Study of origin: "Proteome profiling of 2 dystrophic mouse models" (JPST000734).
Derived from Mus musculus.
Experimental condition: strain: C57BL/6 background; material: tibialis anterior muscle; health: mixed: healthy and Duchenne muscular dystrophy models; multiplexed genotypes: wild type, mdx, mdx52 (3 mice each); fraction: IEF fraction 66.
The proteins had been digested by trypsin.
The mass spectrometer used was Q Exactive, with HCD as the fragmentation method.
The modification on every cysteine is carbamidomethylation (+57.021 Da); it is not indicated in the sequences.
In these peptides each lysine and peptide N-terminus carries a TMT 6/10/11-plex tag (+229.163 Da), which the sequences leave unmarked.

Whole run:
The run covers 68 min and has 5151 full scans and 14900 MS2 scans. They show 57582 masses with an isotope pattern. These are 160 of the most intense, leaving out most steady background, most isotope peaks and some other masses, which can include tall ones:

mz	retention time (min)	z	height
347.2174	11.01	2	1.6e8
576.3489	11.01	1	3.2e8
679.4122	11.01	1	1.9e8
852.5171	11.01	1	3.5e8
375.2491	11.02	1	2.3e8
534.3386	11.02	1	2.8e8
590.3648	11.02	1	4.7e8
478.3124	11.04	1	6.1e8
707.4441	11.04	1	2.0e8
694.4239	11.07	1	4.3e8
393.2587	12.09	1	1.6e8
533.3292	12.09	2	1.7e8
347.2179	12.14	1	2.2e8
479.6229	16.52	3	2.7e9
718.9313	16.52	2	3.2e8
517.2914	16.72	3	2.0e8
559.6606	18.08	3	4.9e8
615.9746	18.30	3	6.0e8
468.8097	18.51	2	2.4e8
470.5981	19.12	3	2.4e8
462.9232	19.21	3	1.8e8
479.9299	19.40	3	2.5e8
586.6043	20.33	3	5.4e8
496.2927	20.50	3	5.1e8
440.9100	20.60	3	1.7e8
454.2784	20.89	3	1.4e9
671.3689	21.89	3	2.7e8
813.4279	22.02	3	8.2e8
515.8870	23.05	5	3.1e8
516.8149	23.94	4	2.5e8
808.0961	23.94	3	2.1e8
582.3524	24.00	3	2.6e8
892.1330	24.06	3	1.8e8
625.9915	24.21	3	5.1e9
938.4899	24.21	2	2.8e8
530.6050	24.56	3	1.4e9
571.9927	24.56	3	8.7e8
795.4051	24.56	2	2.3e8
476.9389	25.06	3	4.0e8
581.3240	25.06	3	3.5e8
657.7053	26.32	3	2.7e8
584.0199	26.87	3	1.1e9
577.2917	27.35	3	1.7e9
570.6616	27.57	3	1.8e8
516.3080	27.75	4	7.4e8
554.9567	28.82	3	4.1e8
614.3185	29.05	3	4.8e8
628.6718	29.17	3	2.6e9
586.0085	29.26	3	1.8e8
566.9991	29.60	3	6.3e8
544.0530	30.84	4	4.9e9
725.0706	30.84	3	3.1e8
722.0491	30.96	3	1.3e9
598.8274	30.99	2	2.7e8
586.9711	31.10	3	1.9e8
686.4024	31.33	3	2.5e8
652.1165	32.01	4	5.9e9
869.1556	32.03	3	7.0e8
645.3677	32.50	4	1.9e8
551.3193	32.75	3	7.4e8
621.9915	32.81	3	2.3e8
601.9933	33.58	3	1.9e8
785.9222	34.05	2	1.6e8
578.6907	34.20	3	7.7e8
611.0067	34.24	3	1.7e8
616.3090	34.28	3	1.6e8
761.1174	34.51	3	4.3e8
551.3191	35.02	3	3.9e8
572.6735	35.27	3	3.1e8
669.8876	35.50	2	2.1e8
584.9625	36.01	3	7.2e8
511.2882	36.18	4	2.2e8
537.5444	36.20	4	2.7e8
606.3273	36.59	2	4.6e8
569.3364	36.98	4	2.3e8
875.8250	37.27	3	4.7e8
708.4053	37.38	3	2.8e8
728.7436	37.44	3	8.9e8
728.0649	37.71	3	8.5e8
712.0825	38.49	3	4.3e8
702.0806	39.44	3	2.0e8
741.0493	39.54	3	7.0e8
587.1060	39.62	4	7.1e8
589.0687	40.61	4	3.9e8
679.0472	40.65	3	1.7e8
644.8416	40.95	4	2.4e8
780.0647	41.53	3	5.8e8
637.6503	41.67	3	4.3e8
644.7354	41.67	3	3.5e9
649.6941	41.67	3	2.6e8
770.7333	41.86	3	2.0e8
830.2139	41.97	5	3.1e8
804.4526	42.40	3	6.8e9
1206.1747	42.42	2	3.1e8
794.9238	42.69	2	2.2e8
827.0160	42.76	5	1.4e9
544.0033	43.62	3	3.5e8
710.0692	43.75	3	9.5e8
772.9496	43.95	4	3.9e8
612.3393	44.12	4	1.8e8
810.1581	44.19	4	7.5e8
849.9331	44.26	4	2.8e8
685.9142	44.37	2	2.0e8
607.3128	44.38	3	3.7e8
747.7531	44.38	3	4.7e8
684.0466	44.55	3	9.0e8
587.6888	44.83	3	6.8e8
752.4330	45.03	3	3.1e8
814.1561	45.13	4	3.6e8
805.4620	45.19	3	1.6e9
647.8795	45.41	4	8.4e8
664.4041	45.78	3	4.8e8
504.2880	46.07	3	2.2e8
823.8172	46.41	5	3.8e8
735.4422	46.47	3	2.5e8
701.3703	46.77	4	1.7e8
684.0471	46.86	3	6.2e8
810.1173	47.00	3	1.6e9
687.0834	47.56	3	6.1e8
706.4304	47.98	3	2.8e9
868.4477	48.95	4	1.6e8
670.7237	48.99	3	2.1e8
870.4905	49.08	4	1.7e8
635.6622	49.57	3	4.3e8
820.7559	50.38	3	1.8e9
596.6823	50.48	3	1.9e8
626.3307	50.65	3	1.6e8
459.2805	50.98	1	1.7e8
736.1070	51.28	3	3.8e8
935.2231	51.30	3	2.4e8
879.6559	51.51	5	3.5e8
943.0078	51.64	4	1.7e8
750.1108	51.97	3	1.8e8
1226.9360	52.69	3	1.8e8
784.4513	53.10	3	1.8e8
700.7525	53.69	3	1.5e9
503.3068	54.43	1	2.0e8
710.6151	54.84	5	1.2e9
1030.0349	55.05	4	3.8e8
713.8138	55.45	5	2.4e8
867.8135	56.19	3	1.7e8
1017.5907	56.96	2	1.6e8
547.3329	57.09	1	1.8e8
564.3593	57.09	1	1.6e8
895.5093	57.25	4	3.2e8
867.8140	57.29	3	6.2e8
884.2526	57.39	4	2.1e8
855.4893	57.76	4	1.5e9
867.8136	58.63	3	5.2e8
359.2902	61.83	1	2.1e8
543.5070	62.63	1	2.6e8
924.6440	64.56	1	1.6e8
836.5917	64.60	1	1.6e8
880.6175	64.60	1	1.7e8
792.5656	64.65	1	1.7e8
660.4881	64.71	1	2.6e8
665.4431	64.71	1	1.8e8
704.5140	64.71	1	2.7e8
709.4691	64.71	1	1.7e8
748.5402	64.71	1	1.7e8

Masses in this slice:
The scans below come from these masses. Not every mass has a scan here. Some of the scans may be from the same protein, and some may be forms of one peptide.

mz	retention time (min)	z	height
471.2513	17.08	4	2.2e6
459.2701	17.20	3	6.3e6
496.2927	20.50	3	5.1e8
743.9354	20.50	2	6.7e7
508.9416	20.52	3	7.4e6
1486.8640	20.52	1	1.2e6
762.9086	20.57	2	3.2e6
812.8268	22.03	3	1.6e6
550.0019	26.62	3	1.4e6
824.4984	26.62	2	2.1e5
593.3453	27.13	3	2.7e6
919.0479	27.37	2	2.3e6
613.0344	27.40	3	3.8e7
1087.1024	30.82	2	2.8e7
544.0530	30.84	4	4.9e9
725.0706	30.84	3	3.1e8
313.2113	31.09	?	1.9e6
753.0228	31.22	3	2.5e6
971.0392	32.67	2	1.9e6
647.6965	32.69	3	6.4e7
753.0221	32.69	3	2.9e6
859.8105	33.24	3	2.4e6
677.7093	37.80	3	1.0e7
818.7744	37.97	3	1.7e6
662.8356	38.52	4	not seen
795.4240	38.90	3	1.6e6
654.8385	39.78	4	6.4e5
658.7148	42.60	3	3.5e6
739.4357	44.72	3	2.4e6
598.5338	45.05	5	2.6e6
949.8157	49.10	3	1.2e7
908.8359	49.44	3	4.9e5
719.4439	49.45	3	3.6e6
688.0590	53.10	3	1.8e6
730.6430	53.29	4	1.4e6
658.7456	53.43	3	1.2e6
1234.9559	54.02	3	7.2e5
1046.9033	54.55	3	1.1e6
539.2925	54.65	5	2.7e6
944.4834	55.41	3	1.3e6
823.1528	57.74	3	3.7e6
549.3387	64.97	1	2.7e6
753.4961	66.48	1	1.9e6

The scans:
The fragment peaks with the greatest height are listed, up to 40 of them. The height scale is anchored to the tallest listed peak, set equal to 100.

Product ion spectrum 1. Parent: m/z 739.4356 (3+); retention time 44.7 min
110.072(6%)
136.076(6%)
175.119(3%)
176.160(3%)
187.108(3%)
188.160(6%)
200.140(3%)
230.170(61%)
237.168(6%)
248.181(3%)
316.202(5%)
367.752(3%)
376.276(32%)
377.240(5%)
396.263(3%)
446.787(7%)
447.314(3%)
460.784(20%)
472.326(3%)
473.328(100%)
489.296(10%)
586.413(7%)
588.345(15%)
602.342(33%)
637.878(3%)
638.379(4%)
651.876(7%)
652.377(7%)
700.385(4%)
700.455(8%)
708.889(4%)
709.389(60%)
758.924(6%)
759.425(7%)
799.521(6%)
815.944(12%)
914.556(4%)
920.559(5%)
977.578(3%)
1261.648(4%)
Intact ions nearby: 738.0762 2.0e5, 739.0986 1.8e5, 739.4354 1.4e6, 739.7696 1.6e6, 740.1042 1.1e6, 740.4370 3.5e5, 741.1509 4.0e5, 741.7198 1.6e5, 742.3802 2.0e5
Rank 1: FKGEGPEVDVNLPK (prob. 0.99)
Source protein: AHNAK nucleoprotein (Ahnak, E9Q616)
Ion assignments:
230.170	cleaved tag
237.168	y2++
367.752	b2++
376.276	y1
377.240	b1
396.263	b3++
460.784	b4++
473.328	y2
489.296	b5++
586.413	y3
602.342	b7++
651.876	b8++
652.377	b8++ isotope
700.385	b9-H2O++
700.455	y4
709.389	b9++
758.924	b10++
759.425	b10++ isotope
799.521	y5
815.944	b11++
914.556	y6
920.559	b4
977.578	b5

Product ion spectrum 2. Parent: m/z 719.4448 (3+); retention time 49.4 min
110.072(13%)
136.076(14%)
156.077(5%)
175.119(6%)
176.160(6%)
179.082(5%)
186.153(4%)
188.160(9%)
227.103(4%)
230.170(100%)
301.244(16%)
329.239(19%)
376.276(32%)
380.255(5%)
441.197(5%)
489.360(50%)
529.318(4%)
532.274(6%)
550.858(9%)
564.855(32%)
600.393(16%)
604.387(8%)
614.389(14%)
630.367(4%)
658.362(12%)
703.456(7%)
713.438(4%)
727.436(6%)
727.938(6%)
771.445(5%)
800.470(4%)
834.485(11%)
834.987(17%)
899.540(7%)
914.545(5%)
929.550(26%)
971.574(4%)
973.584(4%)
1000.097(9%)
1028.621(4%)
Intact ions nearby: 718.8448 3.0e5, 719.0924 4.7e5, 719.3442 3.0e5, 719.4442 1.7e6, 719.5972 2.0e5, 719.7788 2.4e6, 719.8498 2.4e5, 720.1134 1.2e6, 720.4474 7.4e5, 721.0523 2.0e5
Rank 1: VE(+14.02)GEIKVPEVDIK (prob. 0.70) or VEGE(+14.02)IKVPEVDIK (prob. 0.20)
Too few site-determining ions to place the modification firmly.
Source protein: AHNAK nucleoprotein (Ahnak, E9Q616)
Ion assignments for the first candidate:
227.103	int(PE)
230.170	cleaved tag
301.244	a1
329.239	b1
376.276	y1
441.197	int(PEVD)
489.360	y2
529.318	b3
564.855	b6++
600.393	int(EIK)
604.387	y3
614.389	b7++
630.367	a4
658.362	b4
703.456	y4
713.438	p-H2O+++
727.436	b9++
727.938	b9++ isotope
771.445	b5
834.485	b11++
834.987	b11++ isotope
914.545	y12++
929.550	y6
1028.621	y7

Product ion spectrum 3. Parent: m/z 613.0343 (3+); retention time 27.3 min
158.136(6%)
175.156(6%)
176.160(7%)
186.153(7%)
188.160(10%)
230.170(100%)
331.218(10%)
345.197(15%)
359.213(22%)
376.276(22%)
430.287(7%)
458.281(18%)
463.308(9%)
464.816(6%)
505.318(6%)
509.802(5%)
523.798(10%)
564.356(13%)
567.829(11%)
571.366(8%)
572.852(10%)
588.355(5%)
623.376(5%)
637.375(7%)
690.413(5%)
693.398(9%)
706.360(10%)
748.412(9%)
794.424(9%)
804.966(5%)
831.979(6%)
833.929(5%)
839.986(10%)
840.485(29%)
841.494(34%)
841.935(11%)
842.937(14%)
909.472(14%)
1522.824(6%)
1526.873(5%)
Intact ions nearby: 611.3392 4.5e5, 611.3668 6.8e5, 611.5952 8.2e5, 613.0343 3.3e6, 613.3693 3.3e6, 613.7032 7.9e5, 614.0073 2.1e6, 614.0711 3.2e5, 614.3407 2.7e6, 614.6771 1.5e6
Rank 1: EVLKSEETSK (prob. 0.99)
Source protein: Ubiquitin-conjugating enzyme E2 K (Ube2k, P61087)
Ion assignments:
230.170	cleaved tag
331.218	a1
359.213	b1
376.276	y1
430.287	a2
458.281	b2
463.308	y2
464.816	b4++
564.356	y3
571.366	b3
572.852	b6++
637.375	b7++
690.413	y8++
693.398	y4
909.472	y6

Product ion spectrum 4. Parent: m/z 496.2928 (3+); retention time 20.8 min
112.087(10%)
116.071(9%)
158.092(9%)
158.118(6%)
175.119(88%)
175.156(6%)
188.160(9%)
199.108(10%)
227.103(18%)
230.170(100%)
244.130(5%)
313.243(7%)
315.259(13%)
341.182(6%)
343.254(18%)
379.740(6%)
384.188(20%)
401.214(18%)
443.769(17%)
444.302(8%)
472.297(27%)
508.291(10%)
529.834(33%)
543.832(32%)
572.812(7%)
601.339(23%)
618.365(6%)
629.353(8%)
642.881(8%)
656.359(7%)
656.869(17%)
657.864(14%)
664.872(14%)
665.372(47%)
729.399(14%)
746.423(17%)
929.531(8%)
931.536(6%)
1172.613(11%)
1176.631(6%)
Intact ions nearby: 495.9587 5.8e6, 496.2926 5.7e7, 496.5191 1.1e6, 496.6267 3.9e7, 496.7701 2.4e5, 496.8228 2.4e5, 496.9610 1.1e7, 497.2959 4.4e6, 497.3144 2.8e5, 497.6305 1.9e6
Rank 1: LEEQKPER (prob. 0.99)
Source protein: Translationally-controlled tumor protein (Tpt1, P63028)
Ion assignments:
112.087	imm(R-NH3)
158.092	y1-NH3
175.119	y1
199.108	int(PE-CO)
227.103	int(PE)
230.170	cleaved tag
315.259	a1
343.254	b1
379.740	y4++
384.188	y3-NH3
401.214	y3
443.769	y5++
444.302	a2
472.297	b2
508.291	y6++
543.832	b5++
572.812	y7++
601.339	b3
729.399	b4

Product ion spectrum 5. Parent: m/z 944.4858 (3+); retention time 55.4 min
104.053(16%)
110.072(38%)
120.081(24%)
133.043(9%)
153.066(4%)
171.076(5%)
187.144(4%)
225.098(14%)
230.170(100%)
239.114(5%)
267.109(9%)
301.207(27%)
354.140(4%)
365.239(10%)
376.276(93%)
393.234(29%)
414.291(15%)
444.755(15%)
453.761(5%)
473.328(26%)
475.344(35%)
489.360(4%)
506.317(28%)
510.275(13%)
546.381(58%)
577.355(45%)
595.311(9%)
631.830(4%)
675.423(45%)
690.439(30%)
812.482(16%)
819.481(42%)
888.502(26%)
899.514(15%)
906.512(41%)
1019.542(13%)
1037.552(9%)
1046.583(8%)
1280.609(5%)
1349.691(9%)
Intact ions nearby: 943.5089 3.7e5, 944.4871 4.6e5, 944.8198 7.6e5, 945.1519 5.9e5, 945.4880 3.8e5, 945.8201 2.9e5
Rank 1: YLALESMCTLASSEFSHEAVK (prob. 0.99)
Source protein: AP-2 complex subunit alpha-1 (Ap2a1, P17426) (or a close relative)
Ion assignments:
104.053	imm(M)
110.072	imm(H)
120.081	imm(F)
133.043	imm(C(cam))
225.098	int(SH)
230.170	cleaved tag
239.114	int(HE-CO)
267.109	int(HE)
354.140	int(SHE)
365.239	a1
376.276	y1
393.234	b1
475.344	y2
506.317	b2
546.381	y3
577.355	b3
631.830	y9++
675.423	y4
690.439	b4
812.482	y5
819.481	b5
888.502	b6-H2O
899.514	y6
906.512	b6
1019.542	b7-H2O
1037.552	b7
1046.583	y7
1280.609	b9-H2O
1349.691	y10

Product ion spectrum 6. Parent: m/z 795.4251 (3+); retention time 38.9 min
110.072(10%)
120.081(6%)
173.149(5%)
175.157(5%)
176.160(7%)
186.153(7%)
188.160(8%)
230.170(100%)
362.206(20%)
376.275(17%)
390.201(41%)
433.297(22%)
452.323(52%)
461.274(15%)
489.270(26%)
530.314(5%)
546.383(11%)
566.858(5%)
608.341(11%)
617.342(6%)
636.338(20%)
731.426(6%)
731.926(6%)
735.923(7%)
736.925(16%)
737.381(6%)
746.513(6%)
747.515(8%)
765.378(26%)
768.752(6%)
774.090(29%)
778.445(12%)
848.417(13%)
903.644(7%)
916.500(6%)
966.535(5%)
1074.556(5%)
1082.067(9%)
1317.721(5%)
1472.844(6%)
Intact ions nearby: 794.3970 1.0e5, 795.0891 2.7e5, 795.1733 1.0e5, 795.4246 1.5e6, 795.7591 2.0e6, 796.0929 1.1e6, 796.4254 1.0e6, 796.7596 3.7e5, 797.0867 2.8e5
Rank 1: CVFEM(+15.99)PNENDKLGK (prob. 0.99)
Source protein: Vesicle-associated membrane protein-associated protein A (Vapa, A0A3B2W837)
Ion assignments:
120.081	imm(F)
230.170	cleaved tag
362.206	a1
376.275	y1
390.201	b1
433.297	y2
452.323	y4++
461.274	a2
489.270	b2
546.383	y3
566.858	y6++
608.341	a3
636.338	b3
736.925	y9++
737.381	a4
765.378	b4
774.090	p-CH4SO+++
848.417	b5-CH4SO
903.644	y4
1472.844	y9

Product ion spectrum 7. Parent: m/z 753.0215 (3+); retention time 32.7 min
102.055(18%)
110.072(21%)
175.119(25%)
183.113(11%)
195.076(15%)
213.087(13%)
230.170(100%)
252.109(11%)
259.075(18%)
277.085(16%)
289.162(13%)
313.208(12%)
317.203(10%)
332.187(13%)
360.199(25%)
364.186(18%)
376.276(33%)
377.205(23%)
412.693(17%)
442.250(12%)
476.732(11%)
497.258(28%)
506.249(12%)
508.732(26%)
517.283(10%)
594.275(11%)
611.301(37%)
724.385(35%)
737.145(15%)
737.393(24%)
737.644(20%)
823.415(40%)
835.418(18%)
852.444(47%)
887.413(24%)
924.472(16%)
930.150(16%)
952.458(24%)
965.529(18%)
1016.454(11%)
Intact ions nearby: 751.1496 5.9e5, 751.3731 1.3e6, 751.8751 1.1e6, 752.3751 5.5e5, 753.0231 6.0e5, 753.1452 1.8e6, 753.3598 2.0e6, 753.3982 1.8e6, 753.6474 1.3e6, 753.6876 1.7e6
Rank 1: M(+15.99)EGD(-18.01)LNEMEIQLNHSNR (prob. 0.40)
Source protein: Myosin-1 (Myh1, Q5SX40) (or a close relative), if the peptide is right
Ion assignments:
102.055	imm(E)
110.072	imm(H)
175.119	y1
230.170	cleaved tag
289.162	y2
377.205	b1
442.250	b2-CH4SO
506.249	b2
823.415	b6-CH4SO
887.413	b6
952.458	b7-CH4SO
1016.454	b7

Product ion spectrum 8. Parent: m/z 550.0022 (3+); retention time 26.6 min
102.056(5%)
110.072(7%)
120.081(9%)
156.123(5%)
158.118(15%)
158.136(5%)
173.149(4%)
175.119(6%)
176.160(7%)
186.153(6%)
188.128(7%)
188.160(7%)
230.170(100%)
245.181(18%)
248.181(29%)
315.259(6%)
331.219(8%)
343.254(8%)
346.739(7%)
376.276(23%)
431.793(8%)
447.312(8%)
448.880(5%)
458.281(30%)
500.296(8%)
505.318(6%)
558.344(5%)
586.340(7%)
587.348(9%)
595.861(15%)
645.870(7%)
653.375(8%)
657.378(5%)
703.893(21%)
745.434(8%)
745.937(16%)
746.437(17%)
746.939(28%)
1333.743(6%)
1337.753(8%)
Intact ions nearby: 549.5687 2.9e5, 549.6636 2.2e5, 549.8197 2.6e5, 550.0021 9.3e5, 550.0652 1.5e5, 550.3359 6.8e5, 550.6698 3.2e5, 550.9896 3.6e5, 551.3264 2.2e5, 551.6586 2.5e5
Rank 1: LDQAEKEK (prob. 0.99)
Source protein: MAP3K7 C-terminal-like protein (Map3k7cl, P58500)
Ion assignments:
102.056	imm(E)
230.170	cleaved tag
315.259	a1
343.254	b1
376.276	y1
431.793	y3++
458.281	b2
505.318	y2
558.344	a3
586.340	b3
587.348	y6-NH3++
595.861	y6++
653.375	y7++
657.378	b4

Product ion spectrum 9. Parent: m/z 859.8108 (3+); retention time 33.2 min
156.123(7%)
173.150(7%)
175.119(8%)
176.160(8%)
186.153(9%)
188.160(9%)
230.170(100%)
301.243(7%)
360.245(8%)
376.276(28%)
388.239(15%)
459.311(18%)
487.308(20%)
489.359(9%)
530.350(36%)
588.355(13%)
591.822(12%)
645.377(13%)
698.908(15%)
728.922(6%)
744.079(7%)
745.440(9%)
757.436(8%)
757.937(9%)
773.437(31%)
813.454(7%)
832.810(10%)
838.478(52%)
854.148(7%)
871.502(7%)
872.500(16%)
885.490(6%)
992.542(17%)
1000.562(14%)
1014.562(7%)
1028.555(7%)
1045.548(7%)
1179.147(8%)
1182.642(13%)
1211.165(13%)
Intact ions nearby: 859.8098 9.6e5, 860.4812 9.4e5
Rank 1: GTVTGQVQGPEEKVDAM(+15.99)K (prob. 0.99)
Source protein: Acylphosphatase-2 (Acyp2, P56375)
Ion assignments:
230.170	cleaved tag
360.245	a2
376.276	y1
388.239	b2
459.311	a3
487.308	b3
530.350	y3-CH4SO
588.355	b4
645.377	b5
745.440	a6
773.437	b6
838.478	p-CH4SO+++
872.500	b7
885.490	b13++
992.542	b15++
1000.562	b8

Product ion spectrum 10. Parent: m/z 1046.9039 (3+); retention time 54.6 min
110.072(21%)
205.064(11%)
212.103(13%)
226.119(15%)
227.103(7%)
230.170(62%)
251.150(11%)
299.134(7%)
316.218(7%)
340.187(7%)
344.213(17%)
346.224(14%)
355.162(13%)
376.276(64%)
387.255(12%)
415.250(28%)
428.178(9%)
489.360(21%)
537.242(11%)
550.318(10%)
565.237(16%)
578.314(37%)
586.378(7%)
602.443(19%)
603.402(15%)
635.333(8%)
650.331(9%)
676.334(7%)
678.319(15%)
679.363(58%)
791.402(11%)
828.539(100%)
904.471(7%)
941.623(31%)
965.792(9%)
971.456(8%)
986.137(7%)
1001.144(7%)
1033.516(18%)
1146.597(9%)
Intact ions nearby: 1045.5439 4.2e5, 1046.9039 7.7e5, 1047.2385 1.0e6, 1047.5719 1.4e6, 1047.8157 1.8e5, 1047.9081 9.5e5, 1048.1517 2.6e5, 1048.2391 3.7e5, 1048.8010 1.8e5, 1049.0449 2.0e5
Rank 1: NAYTPQEIM(+15.99)GGIPNSEHLLPELLK (prob. 0.99)
Source protein: N-acetylgalactosamine-6-sulfatase (Galns, Q571E4)
Ion assignments:
110.072	imm(H)
205.064	int(M(+15.99)G)
212.103	int(PN)
226.119	int(PQ)
227.103	int(PE)
230.170	cleaved tag
251.150	int(HL)
299.134	int(PNS)
316.218	a1
340.187	int(LPE)
344.213	b1
355.162	int(PQE)
376.276	y1
387.255	a2
415.250	b2
428.178	int(PNSE)
489.360	y2
550.318	a3
565.237	int(PNSEH)
578.314	b3
602.443	y3
678.319	int(PNSEHL)
679.363	b4
828.539	y5
904.471	b6
941.623	y6
1033.516	b7
1146.597	b8

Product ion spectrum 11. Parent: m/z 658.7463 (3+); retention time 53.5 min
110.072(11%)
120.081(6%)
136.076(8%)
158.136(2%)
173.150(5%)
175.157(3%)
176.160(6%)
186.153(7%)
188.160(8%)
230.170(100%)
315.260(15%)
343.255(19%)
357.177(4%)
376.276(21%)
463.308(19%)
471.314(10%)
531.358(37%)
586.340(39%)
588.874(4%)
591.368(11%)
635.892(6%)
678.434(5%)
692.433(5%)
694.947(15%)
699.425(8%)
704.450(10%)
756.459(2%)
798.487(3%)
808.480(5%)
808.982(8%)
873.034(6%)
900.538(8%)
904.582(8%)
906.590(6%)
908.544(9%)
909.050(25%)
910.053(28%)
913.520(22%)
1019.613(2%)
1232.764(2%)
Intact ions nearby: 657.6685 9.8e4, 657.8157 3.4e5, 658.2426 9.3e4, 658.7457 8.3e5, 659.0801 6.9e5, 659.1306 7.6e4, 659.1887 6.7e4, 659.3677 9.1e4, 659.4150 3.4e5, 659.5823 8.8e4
Rank 1: LQDLVDKLQSK (prob. 0.99)
Source protein: Myosin-1 (Myh1, Q5SX40)
Ion assignments:
230.170	cleaved tag
315.260	a1
343.255	b1
357.177	int(QDL)
376.276	y1
463.308	y2
471.314	b2
531.358	y5++
586.340	b3
588.874	y6++
591.368	y3
635.892	b7++
692.433	b8++
694.947	y8++
699.425	b4
704.450	y4
756.459	b9++
798.487	b5
913.520	b6

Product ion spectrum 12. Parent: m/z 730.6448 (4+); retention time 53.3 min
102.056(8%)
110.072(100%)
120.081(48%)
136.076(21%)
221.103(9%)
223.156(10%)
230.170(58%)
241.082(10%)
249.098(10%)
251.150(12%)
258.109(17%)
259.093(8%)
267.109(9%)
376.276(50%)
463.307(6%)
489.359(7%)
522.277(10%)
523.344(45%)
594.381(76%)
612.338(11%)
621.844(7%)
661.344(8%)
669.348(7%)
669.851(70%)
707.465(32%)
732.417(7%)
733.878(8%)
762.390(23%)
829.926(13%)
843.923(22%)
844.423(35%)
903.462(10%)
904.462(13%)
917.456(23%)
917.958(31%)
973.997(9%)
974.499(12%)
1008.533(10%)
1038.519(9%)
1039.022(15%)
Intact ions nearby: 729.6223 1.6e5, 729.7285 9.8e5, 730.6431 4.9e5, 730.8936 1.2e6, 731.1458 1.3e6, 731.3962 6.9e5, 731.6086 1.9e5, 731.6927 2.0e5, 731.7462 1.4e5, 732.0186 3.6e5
Rank 1: YETEKNN(+0.98)GAGYFLEHLAFK (prob. 0.95)
Source protein: Cytochrome b-c1 complex subunit 1, mitochondrial (Uqcrc1, Q9CZ13)
Ion assignments:
102.056	imm(E)
110.072	imm(H)
120.081	imm(F)
136.076	imm(Y)
223.156	int(HL-CO)
230.170	cleaved tag
249.098	int(EH-H2O)
251.150	int(HL)
267.109	int(EH)
376.276	y1
522.277	b2
523.344	y2
594.381	y3
612.338	b6++
661.344	b7-NH3++
669.851	b7++
707.465	y4
733.878	b9++
762.390	b10++
843.923	b11++
844.423	b11++ isotope
917.456	b12++
917.958	b12++ isotope
973.997	b13++
974.499	b13++ isotope
1038.519	b14++
1039.022	b14++ isotope

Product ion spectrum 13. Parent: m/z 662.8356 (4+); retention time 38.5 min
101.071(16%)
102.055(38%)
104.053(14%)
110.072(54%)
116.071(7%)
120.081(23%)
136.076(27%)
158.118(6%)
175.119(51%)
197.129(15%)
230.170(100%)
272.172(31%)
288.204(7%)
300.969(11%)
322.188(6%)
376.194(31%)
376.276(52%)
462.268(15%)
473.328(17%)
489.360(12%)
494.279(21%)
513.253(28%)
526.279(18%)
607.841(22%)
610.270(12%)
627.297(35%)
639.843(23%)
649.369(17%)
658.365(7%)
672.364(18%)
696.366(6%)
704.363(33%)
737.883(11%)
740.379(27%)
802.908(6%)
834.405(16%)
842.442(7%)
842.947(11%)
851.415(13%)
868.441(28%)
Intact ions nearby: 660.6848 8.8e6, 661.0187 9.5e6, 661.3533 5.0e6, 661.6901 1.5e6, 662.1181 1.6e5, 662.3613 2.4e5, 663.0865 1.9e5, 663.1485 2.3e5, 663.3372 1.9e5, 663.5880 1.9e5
Rank 1: KM(+31.99)EGDLNEMEIQLNHSNR (prob. 0.85)
Source protein: Myosin-1 (Myh1, Q5SX40) (or a close relative)
Ion assignments:
101.071	imm(Q)
102.055	imm(E)
104.053	imm(M)
110.072	imm(H)
175.119	y1
230.170	cleaved tag
376.194	y3
513.253	y4
526.279	b5++
610.270	y5-NH3
627.297	y5
639.843	b7++
704.363	b8++
740.379	y6
834.405	b10++
851.415	y7-NH3
868.441	y7

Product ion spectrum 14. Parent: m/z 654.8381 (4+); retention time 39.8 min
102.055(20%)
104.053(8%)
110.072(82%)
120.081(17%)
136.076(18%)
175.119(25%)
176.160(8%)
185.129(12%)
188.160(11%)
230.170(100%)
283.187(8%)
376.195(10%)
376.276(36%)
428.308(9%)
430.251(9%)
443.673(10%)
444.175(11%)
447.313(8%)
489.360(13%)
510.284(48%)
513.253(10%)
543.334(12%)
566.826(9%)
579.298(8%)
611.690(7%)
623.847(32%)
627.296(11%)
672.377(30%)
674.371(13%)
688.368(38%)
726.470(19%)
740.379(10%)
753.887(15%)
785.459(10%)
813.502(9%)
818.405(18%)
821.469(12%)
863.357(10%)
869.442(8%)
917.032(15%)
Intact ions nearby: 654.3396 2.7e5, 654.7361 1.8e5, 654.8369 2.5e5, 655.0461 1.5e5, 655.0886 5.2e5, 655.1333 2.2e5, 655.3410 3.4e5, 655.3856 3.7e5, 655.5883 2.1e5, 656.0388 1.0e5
Relative to scan 13, the neutral mass is about 31.99 Da lighter. The peaks in common include scan 13's y1, y3, y4, y5 and y6. Shifted by that mass, divided by the ion's charge: scan 13's b5++ to 510.284, b7++ to 623.847, b8++ to 688.368, b10++ to 818.405.
Rank 1: KMEGDLNEMEIQLNHSNR (prob. 0.99)
Source protein: Myosin-1 (Myh1, Q5SX40) (or a close relative)
Ion assignments:
102.055	imm(E)
104.053	imm(M)
110.072	imm(H)
175.119	y1
230.170	cleaved tag
376.195	y3
510.284	b5++
513.253	y4
566.826	b6++
623.847	b7++
627.296	y5
688.368	b8++
740.379	y6
753.887	b9++
818.405	b10++

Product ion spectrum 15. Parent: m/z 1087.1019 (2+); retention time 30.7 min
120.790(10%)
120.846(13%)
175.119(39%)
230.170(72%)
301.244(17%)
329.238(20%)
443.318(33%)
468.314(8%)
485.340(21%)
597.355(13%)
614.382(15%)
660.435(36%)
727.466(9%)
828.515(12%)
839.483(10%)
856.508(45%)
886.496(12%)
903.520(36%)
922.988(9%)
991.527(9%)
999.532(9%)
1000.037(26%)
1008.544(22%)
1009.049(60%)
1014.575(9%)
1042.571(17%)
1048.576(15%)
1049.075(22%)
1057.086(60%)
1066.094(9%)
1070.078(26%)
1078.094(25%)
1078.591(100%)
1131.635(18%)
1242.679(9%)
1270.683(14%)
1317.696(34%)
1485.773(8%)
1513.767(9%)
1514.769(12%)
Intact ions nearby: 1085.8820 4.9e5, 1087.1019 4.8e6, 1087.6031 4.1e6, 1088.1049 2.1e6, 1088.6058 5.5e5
Rank 1: VRELEGEVENEQKR (prob. 0.99)
Source protein: Myosin-1 (Myh1, Q5SX40) (or a close relative)
Ion assignments:
175.119	y1
230.170	cleaved tag
301.244	a1
329.238	b1
468.314	b2-NH3
485.340	b2
597.355	b3-NH3
614.382	b3
660.435	y3
727.466	b4
828.515	a5
839.483	b5-NH3
856.508	b5
886.496	y5-NH3
903.520	y5
922.988	y13++
991.527	b13-NH3++
1000.037	b13++
1014.575	a7
1042.571	b7
1078.094	p-H2O++
1078.591	p-NH3++
1131.635	y7
1270.683	b9
1317.696	y9
1485.773	a11
1513.767	b11
1514.769	b11 isotope

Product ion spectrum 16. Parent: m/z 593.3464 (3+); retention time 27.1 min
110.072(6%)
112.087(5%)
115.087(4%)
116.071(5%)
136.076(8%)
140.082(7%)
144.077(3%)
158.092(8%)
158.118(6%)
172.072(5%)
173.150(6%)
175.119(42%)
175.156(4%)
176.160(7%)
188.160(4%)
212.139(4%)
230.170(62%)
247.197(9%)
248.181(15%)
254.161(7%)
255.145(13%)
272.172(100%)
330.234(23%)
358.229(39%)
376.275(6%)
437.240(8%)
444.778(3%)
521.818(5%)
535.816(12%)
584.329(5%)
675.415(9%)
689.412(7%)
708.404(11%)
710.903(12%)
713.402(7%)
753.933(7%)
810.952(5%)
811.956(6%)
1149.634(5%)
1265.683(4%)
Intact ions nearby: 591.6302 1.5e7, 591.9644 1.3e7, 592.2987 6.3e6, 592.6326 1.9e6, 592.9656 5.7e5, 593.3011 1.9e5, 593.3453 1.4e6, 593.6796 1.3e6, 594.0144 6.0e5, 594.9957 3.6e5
Rank 1: QPEEKPPLEPR (prob. 0.99)
Source protein: Tenascin XB (Tnxb, A0A5F8MPH8)
Ion assignments:
112.087	imm(R-NH3)
158.092	y1-NH3
175.119	y1
230.170	cleaved tag
254.161	y2-H2O
255.145	y2-NH3
272.172	y2
330.234	a1
358.229	b1
437.240	int(PPLE)
535.816	b5++
584.329	b3
689.412	b8++
708.404	y6
710.903	y10++
713.402	int(PEEK)
753.933	b9++

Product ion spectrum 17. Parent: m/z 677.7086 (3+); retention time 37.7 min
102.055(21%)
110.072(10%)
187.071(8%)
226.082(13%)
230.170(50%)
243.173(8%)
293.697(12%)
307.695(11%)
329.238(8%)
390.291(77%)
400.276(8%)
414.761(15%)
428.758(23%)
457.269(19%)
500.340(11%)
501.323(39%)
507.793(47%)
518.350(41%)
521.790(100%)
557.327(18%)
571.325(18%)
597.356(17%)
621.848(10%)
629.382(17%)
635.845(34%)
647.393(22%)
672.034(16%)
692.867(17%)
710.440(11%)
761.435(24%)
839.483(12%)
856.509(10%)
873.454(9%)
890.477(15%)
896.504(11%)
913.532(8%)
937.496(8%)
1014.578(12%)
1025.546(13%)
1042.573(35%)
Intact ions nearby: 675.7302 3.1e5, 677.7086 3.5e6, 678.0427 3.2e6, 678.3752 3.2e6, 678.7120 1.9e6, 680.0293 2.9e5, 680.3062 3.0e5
Rank 1: no peptide assigned

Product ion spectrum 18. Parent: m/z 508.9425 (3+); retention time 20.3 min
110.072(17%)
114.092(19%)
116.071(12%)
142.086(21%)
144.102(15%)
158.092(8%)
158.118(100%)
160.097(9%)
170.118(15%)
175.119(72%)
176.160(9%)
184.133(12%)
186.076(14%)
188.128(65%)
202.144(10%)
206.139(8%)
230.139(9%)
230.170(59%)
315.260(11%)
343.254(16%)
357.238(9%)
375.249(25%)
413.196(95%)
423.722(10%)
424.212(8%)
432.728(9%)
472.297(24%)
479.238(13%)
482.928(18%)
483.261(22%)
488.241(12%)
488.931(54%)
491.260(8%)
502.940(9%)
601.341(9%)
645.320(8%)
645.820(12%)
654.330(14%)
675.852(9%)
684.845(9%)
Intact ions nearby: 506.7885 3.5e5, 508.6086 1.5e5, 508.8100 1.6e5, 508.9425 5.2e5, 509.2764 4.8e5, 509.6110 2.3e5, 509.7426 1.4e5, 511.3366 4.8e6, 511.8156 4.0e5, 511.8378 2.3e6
Compared with scan 4, the neutral mass is about 37.95 Da heavier. The peaks in common include scan 4's b1, b2, b3 and y1.
Rank 1: LEEQKPER with a calcium ion in place of two protons (+37.947 Da) (unlocalised) (prob. 0.90)
Source protein: Translationally-controlled tumor protein (Tpt1, P63028)
Ion assignments:
158.092	y1-NH3
175.119	y1
230.170	cleaved tag
315.260	a1
343.254	b1
472.297	b2
502.940	p-H2O+++
601.341	b3
675.852	b7++

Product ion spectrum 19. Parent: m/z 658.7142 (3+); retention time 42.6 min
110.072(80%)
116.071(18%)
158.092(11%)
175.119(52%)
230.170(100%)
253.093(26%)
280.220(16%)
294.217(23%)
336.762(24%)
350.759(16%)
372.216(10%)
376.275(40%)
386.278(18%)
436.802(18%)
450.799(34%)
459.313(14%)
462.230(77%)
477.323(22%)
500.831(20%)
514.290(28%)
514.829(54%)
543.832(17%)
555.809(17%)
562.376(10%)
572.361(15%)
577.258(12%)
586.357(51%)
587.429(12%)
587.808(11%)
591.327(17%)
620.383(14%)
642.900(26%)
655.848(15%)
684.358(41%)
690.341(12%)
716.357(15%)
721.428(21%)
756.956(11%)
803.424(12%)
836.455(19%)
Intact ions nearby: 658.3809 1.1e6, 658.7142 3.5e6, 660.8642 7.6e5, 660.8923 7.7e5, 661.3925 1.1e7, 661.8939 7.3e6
Rank 1: KIAEQE(+14.02)LLDASER (prob. 0.90)
Source protein: Myosin-1 (Myh1, Q5SX40) (or a close relative)
Ion assignments:
158.092	y1-NH3
175.119	y1
230.170	cleaved tag
294.217	b1++
350.759	b2++
386.278	b3++
450.799	b4++
462.230	y4
514.829	b5++
577.258	y5
586.357	b6++
587.429	b1
642.900	b7++
690.341	y6
756.956	b9++
803.424	y7

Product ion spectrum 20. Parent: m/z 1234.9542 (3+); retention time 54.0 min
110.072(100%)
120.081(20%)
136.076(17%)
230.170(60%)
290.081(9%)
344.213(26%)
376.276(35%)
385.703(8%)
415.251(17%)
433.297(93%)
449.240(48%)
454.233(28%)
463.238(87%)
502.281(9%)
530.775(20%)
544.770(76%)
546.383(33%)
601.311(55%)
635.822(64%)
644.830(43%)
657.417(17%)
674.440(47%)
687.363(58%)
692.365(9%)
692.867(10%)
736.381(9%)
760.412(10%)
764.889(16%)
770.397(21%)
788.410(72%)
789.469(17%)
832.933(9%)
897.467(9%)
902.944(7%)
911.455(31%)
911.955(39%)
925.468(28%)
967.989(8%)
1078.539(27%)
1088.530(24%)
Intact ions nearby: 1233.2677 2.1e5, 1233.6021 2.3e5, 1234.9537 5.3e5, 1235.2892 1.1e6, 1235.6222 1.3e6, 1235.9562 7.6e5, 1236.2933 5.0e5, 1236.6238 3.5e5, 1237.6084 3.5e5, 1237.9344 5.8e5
Rank 1: NASGQTHYLSLSGFELYGTVNGVCEDQLGK (prob. 0.99)
Source protein: E3 ubiquitin-protein ligase HECTD1 (Hectd1, Q69ZR2)
Ion assignments:
110.072	imm(H)
120.081	imm(F)
136.076	imm(Y)
230.170	cleaved tag
290.081	int(CE)
344.213	b1
376.276	y1
415.251	b2
433.297	y2
454.233	b7-H2O++
463.238	b7++
502.281	b3
544.770	b8++
546.383	y3
601.311	b9++
635.822	b10-H2O++
644.830	b10++
657.417	y4-NH3
674.440	y4
687.363	b5
692.365	b11-H2O++
692.867	b11-H2O++ isotope
760.412	a6
764.889	b13-NH3++
770.397	b6-H2O
788.410	b6
789.469	y5
897.467	a7
902.944	b15-NH3++
911.455	b15++
911.955	b15++ isotope
925.468	b7
967.989	b16++
1078.539	y7
1088.530	b8

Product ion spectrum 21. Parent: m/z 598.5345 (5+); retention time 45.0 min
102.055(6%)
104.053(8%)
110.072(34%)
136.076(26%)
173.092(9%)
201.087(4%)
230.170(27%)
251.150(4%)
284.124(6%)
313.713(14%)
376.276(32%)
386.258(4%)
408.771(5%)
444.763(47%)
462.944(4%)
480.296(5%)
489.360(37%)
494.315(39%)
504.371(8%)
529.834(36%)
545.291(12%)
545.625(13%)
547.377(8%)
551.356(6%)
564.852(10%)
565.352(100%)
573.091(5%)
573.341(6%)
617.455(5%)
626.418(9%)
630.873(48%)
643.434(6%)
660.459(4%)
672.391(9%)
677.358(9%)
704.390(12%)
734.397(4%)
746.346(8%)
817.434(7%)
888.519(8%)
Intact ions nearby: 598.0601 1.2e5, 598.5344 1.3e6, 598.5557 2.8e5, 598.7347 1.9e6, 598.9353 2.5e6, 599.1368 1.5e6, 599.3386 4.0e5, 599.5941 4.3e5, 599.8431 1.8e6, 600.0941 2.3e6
Rank 1: KGEDPFRTEDLPAN(+0.98)LGYHLK (prob. 0.70)
Source protein: AMP deaminase 1 (Ampd1, Q3V1D3), if the peptide is right
Ion assignments:
102.055	imm(E)
110.072	imm(H)
136.076	imm(Y)
230.170	cleaved tag
284.124	int(PAN(+0.98))
313.713	y3++
376.276	y1
444.763	b4++
480.296	y6++
489.360	y2
545.291	b10+++
545.625	b10+++ isotope
626.418	y3
677.358	b14+++
746.346	int(PFRTED)
817.434	b10++
888.519	b4

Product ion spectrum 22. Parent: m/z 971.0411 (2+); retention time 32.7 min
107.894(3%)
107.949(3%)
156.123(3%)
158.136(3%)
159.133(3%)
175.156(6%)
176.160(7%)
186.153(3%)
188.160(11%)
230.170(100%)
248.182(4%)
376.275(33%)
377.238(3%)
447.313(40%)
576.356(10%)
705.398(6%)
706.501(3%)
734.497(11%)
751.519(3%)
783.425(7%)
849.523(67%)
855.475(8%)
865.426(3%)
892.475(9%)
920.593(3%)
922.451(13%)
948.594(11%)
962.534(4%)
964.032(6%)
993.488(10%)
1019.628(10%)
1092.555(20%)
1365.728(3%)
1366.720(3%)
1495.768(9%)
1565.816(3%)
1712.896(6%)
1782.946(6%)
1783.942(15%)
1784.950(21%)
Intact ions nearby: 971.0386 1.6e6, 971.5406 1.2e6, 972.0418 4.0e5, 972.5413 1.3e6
Rank 1: FKDVAGCEEAK (prob. 0.99)
Source protein: Mitochondrial inner membrane m-AAA protease component AFG3L2 (Afg3l2, Q8JZQ2)
Ion assignments:
230.170	cleaved tag
376.275	y1
377.238	b1
447.313	y2
576.356	y3
705.398	y4
706.501	a2
734.497	b2
849.523	b3
865.426	y5
920.593	a4
922.451	y6
948.594	b4
962.534	p-NH3++
993.488	y7
1019.628	b5
1092.555	y8
1365.728	b8
1366.720	b8 isotope
1565.816	b10

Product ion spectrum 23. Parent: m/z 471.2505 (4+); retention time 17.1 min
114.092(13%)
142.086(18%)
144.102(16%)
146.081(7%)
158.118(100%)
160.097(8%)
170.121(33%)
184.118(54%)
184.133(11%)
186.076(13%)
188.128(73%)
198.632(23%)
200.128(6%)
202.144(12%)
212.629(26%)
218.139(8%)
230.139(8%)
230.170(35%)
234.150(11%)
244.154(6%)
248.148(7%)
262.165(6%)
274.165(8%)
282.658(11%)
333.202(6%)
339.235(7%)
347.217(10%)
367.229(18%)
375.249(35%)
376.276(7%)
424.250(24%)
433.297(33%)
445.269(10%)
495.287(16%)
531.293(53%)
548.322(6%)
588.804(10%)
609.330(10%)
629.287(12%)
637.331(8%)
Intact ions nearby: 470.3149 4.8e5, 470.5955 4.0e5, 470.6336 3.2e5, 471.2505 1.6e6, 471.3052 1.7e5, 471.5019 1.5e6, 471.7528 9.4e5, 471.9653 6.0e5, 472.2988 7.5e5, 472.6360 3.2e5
Rank 1: HGANPDLRDEDGK (prob. 0.99)
Source protein: E3 ubiquitin-protein ligase HECTD1 (Hectd1, Q69ZR2)
Ion assignments:
184.118	b1++
212.629	b2++
230.170	cleaved tag
248.148	b3++
339.235	a1
367.229	b1
376.276	y1
424.250	b2
433.297	y2
495.287	b3
531.293	y7++
548.322	y3
588.804	y8++
609.330	b4
637.331	y9++

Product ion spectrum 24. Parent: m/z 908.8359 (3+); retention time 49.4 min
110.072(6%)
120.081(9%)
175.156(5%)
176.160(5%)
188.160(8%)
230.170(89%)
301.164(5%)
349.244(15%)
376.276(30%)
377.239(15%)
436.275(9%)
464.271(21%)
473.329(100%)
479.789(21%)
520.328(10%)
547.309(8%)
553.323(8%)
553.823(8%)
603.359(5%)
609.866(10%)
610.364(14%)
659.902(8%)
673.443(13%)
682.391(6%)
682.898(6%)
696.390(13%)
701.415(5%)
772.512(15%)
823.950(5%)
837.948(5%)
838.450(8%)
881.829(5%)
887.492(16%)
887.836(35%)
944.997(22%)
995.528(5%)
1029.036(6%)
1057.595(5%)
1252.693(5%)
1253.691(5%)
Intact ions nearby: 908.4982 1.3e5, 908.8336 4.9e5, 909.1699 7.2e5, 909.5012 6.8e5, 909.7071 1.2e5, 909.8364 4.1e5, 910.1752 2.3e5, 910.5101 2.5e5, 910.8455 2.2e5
Rank 1: FSM(+15.99)PGFKGEGPEVDVSLPK (prob. 0.25) or FSMP(+15.99)GFKGEGPEVDVSLPK (prob. 0.10)
Too few site-determining ions to place the modification firmly.
Source protein: AHNAK nucleoprotein (Ahnak, E9Q616), if the peptide is right
Ion assignments for the first candidate:
120.081	imm(F)
230.170	cleaved tag
349.244	a1
376.276	y1
377.239	b1
436.275	a2
464.271	b2
473.329	y2
547.309	b3-CH4SO
673.443	y4
772.512	y5
1057.595	y16++
1252.693	b7-NH3
1253.691	b7-NH3 isotope

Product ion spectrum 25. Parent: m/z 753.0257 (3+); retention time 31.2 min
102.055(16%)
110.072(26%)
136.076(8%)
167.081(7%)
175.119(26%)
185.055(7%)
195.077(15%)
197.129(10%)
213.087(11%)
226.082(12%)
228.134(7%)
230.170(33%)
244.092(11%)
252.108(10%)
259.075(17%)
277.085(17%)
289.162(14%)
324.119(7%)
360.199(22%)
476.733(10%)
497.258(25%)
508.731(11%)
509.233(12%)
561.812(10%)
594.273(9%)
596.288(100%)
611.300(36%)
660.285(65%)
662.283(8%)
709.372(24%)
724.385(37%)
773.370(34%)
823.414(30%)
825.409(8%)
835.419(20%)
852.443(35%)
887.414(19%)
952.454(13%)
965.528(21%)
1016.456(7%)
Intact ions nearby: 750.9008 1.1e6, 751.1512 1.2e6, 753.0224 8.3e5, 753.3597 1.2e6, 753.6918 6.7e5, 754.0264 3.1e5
Rank 1: M(+15.99)EGD(-18.01)LNEMEIQLNHSNR (prob. 0.35) or M(+15.99)E(-18.01)GDLNEMEIQLNHSNR (prob. 0.05)
Too few site-determining ions to place the modification firmly.
Source protein: Myosin-1 (Myh1, Q5SX40) (or a close relative), if the peptide is right
Ion assignments for the first candidate:
102.055	imm(E)
110.072	imm(H)
175.119	y1
230.170	cleaved tag
289.162	y2
596.288	b4-CH4SO
660.285	b4
709.372	b5-CH4SO
773.370	b5
823.414	b6-CH4SO
887.414	b6
952.454	b7-CH4SO
1016.456	b7

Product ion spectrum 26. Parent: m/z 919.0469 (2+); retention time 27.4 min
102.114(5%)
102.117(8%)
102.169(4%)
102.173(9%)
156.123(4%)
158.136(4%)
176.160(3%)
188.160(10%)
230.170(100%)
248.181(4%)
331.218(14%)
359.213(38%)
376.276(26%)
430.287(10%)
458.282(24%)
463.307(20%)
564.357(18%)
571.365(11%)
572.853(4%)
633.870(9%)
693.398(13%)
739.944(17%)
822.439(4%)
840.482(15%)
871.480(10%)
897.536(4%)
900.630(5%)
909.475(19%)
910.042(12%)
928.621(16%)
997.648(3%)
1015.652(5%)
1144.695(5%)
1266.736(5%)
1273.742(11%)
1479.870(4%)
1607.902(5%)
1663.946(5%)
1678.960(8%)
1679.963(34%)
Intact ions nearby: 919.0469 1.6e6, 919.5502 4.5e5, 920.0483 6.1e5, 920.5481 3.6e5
Same neutral mass as scan 3, in a different charge state and at about the same time. The peaks in common include that scan's b2, b3, b6++, y1, y2, y3, y4 and y6.
Rank 1: EVLKSEETSK (prob. 0.99)
Source protein: Ubiquitin-conjugating enzyme E2 K (Ube2k, P61087)
Ion assignments:
230.170	cleaved tag
331.218	a1
359.213	b1
376.276	y1
430.287	a2
458.282	b2
463.307	y2
564.357	y3
571.365	b3
572.853	b6++
633.870	y7++
693.398	y4
739.944	y9++
822.439	y5
900.630	a4
909.475	y6
910.042	p-H2O++
928.621	b4
997.648	b5-H2O
1015.652	b5
1144.695	b6
1266.736	y7
1273.742	b7

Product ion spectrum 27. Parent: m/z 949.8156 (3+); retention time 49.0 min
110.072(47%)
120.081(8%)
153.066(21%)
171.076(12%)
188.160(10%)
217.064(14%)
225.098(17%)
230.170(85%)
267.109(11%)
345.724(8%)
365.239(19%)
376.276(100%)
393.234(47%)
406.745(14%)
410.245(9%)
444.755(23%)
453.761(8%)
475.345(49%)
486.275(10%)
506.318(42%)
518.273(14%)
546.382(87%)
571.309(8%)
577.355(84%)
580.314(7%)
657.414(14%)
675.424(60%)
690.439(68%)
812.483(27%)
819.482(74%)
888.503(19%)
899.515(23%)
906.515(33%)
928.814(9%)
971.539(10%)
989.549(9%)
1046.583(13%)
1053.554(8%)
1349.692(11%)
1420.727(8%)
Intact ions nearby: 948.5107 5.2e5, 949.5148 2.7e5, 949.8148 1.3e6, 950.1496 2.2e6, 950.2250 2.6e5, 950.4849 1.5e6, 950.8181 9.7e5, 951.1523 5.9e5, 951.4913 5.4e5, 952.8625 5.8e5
Compared with scan 5, the neutral mass is about 15.99 Da heavier. Shared peaks include that scan's y1, y2, y3, y4, y5, y6, y7 and y10. Moved by the same mass: scan 5's b7 to 1053.554.
Rank 1: YLALESM(+15.99)CTLASSEFSHEAVK (prob. 0.99)
Source protein: AP-2 complex subunit alpha-1 (Ap2a1, P17426) (or a close relative)
Ion assignments:
110.072	imm(H)
120.081	imm(F)
225.098	int(SH)
230.170	cleaved tag
267.109	int(HE)
365.239	a1
376.276	y1
393.234	b1
406.745	y5++
475.345	y2
506.318	b2
546.382	y3
577.355	b3
657.414	y4-H2O
675.424	y4
690.439	b4
812.483	y5
819.482	b5
888.503	b6-H2O
899.515	y6
906.515	b6
989.549	b7-CH4SO
1046.583	y7
1053.554	b7
1349.692	y10
1420.727	y11

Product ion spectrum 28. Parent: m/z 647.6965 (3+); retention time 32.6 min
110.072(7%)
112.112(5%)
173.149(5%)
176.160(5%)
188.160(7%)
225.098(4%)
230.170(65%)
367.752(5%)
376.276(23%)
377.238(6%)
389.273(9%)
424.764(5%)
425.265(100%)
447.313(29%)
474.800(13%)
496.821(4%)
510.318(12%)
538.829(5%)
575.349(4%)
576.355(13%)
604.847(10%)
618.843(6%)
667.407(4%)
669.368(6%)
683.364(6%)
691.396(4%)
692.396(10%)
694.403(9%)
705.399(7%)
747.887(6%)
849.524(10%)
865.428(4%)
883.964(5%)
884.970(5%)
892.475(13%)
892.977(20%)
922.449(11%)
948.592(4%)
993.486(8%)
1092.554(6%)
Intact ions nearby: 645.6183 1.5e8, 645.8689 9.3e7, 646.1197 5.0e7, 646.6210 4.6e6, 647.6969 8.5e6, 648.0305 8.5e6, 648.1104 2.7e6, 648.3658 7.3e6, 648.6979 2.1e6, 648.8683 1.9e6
Same neutral mass as scan 22, at another charge and at about the same time. The peaks in common include scan 22's y1, y2, y3, y4, y5, y6, y7 and y8.
Rank 1: FKDVAGCEEAK (prob. 0.99)
Source protein: Mitochondrial inner membrane m-AAA protease component AFG3L2 (Afg3l2, Q8JZQ2)
Ion assignments:
230.170	cleaved tag
367.752	b2++
376.276	y1
377.238	b1
425.265	b3++
447.313	y2
474.800	b4++
510.318	b5++
538.829	b6++
576.355	y3
618.843	b7++
683.364	b8++
705.399	y4
747.887	b9++
849.524	b3
865.428	y5
922.449	y6
948.592	b4
993.486	y7
1092.554	y8

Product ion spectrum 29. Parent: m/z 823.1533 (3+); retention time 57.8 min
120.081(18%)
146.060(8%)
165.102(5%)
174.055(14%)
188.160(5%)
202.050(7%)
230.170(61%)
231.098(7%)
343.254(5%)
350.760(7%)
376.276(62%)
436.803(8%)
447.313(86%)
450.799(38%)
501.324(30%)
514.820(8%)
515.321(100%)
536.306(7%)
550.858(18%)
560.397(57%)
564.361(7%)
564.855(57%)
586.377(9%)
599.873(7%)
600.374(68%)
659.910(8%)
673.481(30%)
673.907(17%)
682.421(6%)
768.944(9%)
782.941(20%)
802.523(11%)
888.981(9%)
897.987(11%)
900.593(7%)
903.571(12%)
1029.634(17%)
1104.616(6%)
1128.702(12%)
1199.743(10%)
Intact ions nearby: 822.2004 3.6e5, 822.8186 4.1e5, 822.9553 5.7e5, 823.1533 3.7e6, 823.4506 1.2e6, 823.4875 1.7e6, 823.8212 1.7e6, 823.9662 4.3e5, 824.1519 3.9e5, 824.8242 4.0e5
Rank 1: LKAEEVAFW(+31.99)TELLAK (prob. 0.90)
Source protein: Carboxylesterase 1C (Ces1c, P23953)
Ion assignments:
120.081	imm(F)
230.170	cleaved tag
231.098	int(TE)
343.254	b1
350.760	b2++
376.276	y1
447.313	y2
450.799	b4++
515.321	b5++
560.397	y3
564.855	b6++
600.374	b7++
673.481	y4
673.907	b8++
782.941	b9++
802.523	y5
888.981	b11-H2O++
897.987	b11++
900.593	b4
903.571	y6
1029.634	b5
1104.616	y7-NH3
1128.702	b6
1199.743	b7

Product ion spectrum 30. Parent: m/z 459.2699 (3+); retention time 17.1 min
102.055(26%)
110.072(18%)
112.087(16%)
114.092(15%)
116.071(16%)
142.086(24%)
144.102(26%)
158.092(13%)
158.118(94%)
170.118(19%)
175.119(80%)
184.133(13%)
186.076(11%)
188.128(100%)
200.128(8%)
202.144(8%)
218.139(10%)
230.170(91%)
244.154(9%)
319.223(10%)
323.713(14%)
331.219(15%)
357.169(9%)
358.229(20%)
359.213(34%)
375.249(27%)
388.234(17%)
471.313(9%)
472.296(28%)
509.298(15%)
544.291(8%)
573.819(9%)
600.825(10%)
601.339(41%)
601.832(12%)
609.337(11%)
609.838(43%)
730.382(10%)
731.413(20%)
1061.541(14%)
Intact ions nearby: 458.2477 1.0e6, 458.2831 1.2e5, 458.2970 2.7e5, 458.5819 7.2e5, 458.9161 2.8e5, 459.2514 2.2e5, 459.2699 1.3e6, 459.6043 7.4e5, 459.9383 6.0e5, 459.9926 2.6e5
Rank 1: ELEEKNR (prob. 0.60) or ELEENKR (prob. 0.15)
Another sequence also explains some of the peaks.
Ion assignments for the first candidate:
102.055	imm(E)
112.087	imm(R-NH3)
158.092	y1-NH3
175.119	y1
230.170	cleaved tag
323.713	y3++
331.219	a1
359.213	b1
388.234	y4++
472.296	b2
509.298	y6++
601.339	b3
730.382	b4

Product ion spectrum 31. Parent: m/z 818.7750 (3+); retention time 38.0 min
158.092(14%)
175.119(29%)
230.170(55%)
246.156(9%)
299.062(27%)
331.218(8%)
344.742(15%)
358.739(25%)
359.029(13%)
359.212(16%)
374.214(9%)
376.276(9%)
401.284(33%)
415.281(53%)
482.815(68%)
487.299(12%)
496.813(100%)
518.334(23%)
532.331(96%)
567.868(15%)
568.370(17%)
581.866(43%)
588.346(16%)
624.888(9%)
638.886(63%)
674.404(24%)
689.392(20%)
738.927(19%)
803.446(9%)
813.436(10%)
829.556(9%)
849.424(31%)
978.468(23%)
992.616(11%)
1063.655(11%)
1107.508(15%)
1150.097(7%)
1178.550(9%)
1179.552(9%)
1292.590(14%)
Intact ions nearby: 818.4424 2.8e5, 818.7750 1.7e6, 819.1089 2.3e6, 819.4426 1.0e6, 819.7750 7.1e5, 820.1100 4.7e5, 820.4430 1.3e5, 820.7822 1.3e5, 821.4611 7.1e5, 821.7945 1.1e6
Rank 1: EKLYAVNAEECTTLQAR (prob. 0.99)
Source protein: Enoyl-CoA delta isomerase 2 (Eci2, Q9WUR2)
Ion assignments:
158.092	y1-NH3
175.119	y1
230.170	cleaved tag
246.156	y2
331.218	a1
358.739	b2++
359.212	b1
374.214	y3
415.281	b3++
487.299	y4
496.813	b4++
532.331	b5++
581.866	b6++
588.346	y5
638.886	b7++
674.404	b8++
689.392	y6
738.927	b9++
803.446	b10++
829.556	b3
849.424	y7
978.468	y8
992.616	b4
1063.655	b5
1107.508	y9
1178.550	y10
1179.552	y10 isotope
1292.590	y11

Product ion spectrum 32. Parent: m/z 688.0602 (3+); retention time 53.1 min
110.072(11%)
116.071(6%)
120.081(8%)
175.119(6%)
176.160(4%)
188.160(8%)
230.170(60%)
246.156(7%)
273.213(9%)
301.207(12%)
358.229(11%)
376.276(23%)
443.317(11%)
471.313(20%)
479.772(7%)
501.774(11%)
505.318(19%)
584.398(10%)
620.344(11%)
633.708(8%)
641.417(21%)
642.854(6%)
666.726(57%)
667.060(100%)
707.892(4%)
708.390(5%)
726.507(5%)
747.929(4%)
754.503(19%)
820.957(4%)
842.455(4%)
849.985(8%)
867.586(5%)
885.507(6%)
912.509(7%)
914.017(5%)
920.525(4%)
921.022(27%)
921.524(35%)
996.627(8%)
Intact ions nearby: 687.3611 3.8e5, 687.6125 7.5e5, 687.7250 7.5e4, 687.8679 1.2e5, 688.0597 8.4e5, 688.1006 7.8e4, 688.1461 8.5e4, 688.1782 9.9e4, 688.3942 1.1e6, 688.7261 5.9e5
Rank 1: unknown

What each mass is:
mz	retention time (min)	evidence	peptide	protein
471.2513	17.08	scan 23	HGANPDLRDEDGK	Hectd1
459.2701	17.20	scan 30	ELEEKNR (uncertain)	-
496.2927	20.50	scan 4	LEEQKPER	Tpt1
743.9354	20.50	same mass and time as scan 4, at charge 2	LEEQKPER	Tpt1
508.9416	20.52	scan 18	LEEQKPER with a calcium ion in place of two protons (+37.947 Da) (unlocalised)	Tpt1
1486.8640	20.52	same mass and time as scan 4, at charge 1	LEEQKPER	Tpt1
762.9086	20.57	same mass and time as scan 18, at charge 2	LEEQKPER plus a calcium ion in place of two protons (+37.947 Da), site not determined	Tpt1
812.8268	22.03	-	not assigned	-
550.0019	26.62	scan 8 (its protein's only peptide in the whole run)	LDQAEKEK	Map3k7cl (rests on one peptide)
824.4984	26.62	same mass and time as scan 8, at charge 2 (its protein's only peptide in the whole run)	LDQAEKEK	Map3k7cl (rests on one peptide)
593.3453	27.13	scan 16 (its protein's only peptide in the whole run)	QPEEKPPLEPR	Tnxb (rests on one peptide)
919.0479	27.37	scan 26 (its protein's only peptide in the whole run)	EVLKSEETSK	Ube2k (rests on one peptide)
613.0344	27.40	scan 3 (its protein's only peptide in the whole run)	EVLKSEETSK	Ube2k (rests on one peptide)
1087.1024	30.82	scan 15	VRELEGEVENEQKR	Myh1 (or a close relative)
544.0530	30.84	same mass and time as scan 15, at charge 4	VRELEGEVENEQKR	Myh1 (or a close relative)
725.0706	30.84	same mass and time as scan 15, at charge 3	VRELEGEVENEQKR	Myh1 (or a close relative)
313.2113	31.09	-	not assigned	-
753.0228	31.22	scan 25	M(+15.99)EGD(-18.01)LNEMEIQLNHSNR (only a guess)	Myh1 (or a close relative), if the peptide is right
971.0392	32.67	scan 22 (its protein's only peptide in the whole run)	FKDVAGCEEAK	Afg3l2 (rests on one peptide)
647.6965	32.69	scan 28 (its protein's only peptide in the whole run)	FKDVAGCEEAK	Afg3l2 (rests on one peptide)
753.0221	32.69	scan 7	M(+15.99)EGD(-18.01)LNEMEIQLNHSNR (only a guess)	Myh1 (or a close relative), if the peptide is right
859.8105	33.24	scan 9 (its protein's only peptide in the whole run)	GTVTGQVQGPEEKVDAM(+15.99)K	Acyp2 (rests on one peptide)
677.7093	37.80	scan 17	not assigned	-
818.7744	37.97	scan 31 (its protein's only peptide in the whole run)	EKLYAVNAEECTTLQAR	Eci2 (rests on one peptide)
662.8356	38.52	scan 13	KM(+31.99)EGDLNEMEIQLNHSNR	Myh1 (or a close relative)
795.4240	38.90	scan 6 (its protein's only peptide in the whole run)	CVFEM(+15.99)PNENDKLGK	Vapa (rests on one peptide)
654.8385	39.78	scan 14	KMEGDLNEMEIQLNHSNR	Myh1 (or a close relative)
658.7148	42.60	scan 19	KIAEQE(+14.02)LLDASER	Myh1 (or a close relative)
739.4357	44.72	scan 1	FKGEGPEVDVNLPK	Ahnak
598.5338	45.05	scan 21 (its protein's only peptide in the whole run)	KGEDPFRTEDLPAN(+0.98)LGYHLK (uncertain)	Ampd1, if the peptide is right (rests on one peptide)
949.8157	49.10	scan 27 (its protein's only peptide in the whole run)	YLALESM(+15.99)CTLASSEFSHEAVK	Ap2a1 (or a close relative) (rests on one peptide)
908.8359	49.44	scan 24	FSM(+15.99)PGFKGEGPEVDVSLPK (only a guess)	Ahnak, if the peptide is right
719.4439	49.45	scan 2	VE(+14.02)GEIKVPEVDIK (site uncertain)	Ahnak
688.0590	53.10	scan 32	not assigned	-
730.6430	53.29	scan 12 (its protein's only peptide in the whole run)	YETEKNN(+0.98)GAGYFLEHLAFK	Uqcrc1 (rests on one peptide)
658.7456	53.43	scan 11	LQDLVDKLQSK	Myh1
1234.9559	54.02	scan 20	NASGQTHYLSLSGFELYGTVNGVCEDQLGK	Hectd1
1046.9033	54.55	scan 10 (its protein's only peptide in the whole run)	NAYTPQEIM(+15.99)GGIPNSEHLLPELLK	Galns (rests on one peptide)
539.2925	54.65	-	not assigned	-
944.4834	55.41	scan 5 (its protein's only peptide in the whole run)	YLALESMCTLASSEFSHEAVK	Ap2a1 (or a close relative) (rests on one peptide)
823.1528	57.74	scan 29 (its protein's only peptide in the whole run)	LKAEEVAFW(+31.99)TELLAK	Ces1c (rests on one peptide)
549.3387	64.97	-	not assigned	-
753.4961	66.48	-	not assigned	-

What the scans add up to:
- Scans 1 and 2: 2 peptides of AHNAK nucleoprotein (Ahnak, E9Q616). These scans cover residues 2590-2602 and 2891-2904 of its 5656 residues. Scan 24 may belong here too.
- Scans 11, 13, 14, 15 and 19: 4 peptides of Myosin-1 (Myh1, Q5SX40). These scans cover residues 1624-1641, 1707-1719, 1826-1839 and 1871-1881 of its 1942 residues. 3 of the peptides could also come from a close relative. Scans 7 and 25 may belong here too.
- Scans 20 and 23: 2 peptides of E3 ubiquitin-protein ligase HECTD1 (Hectd1, Q69ZR2). These scans cover residues 450-462 and 1226-1255 of its 2618 residues.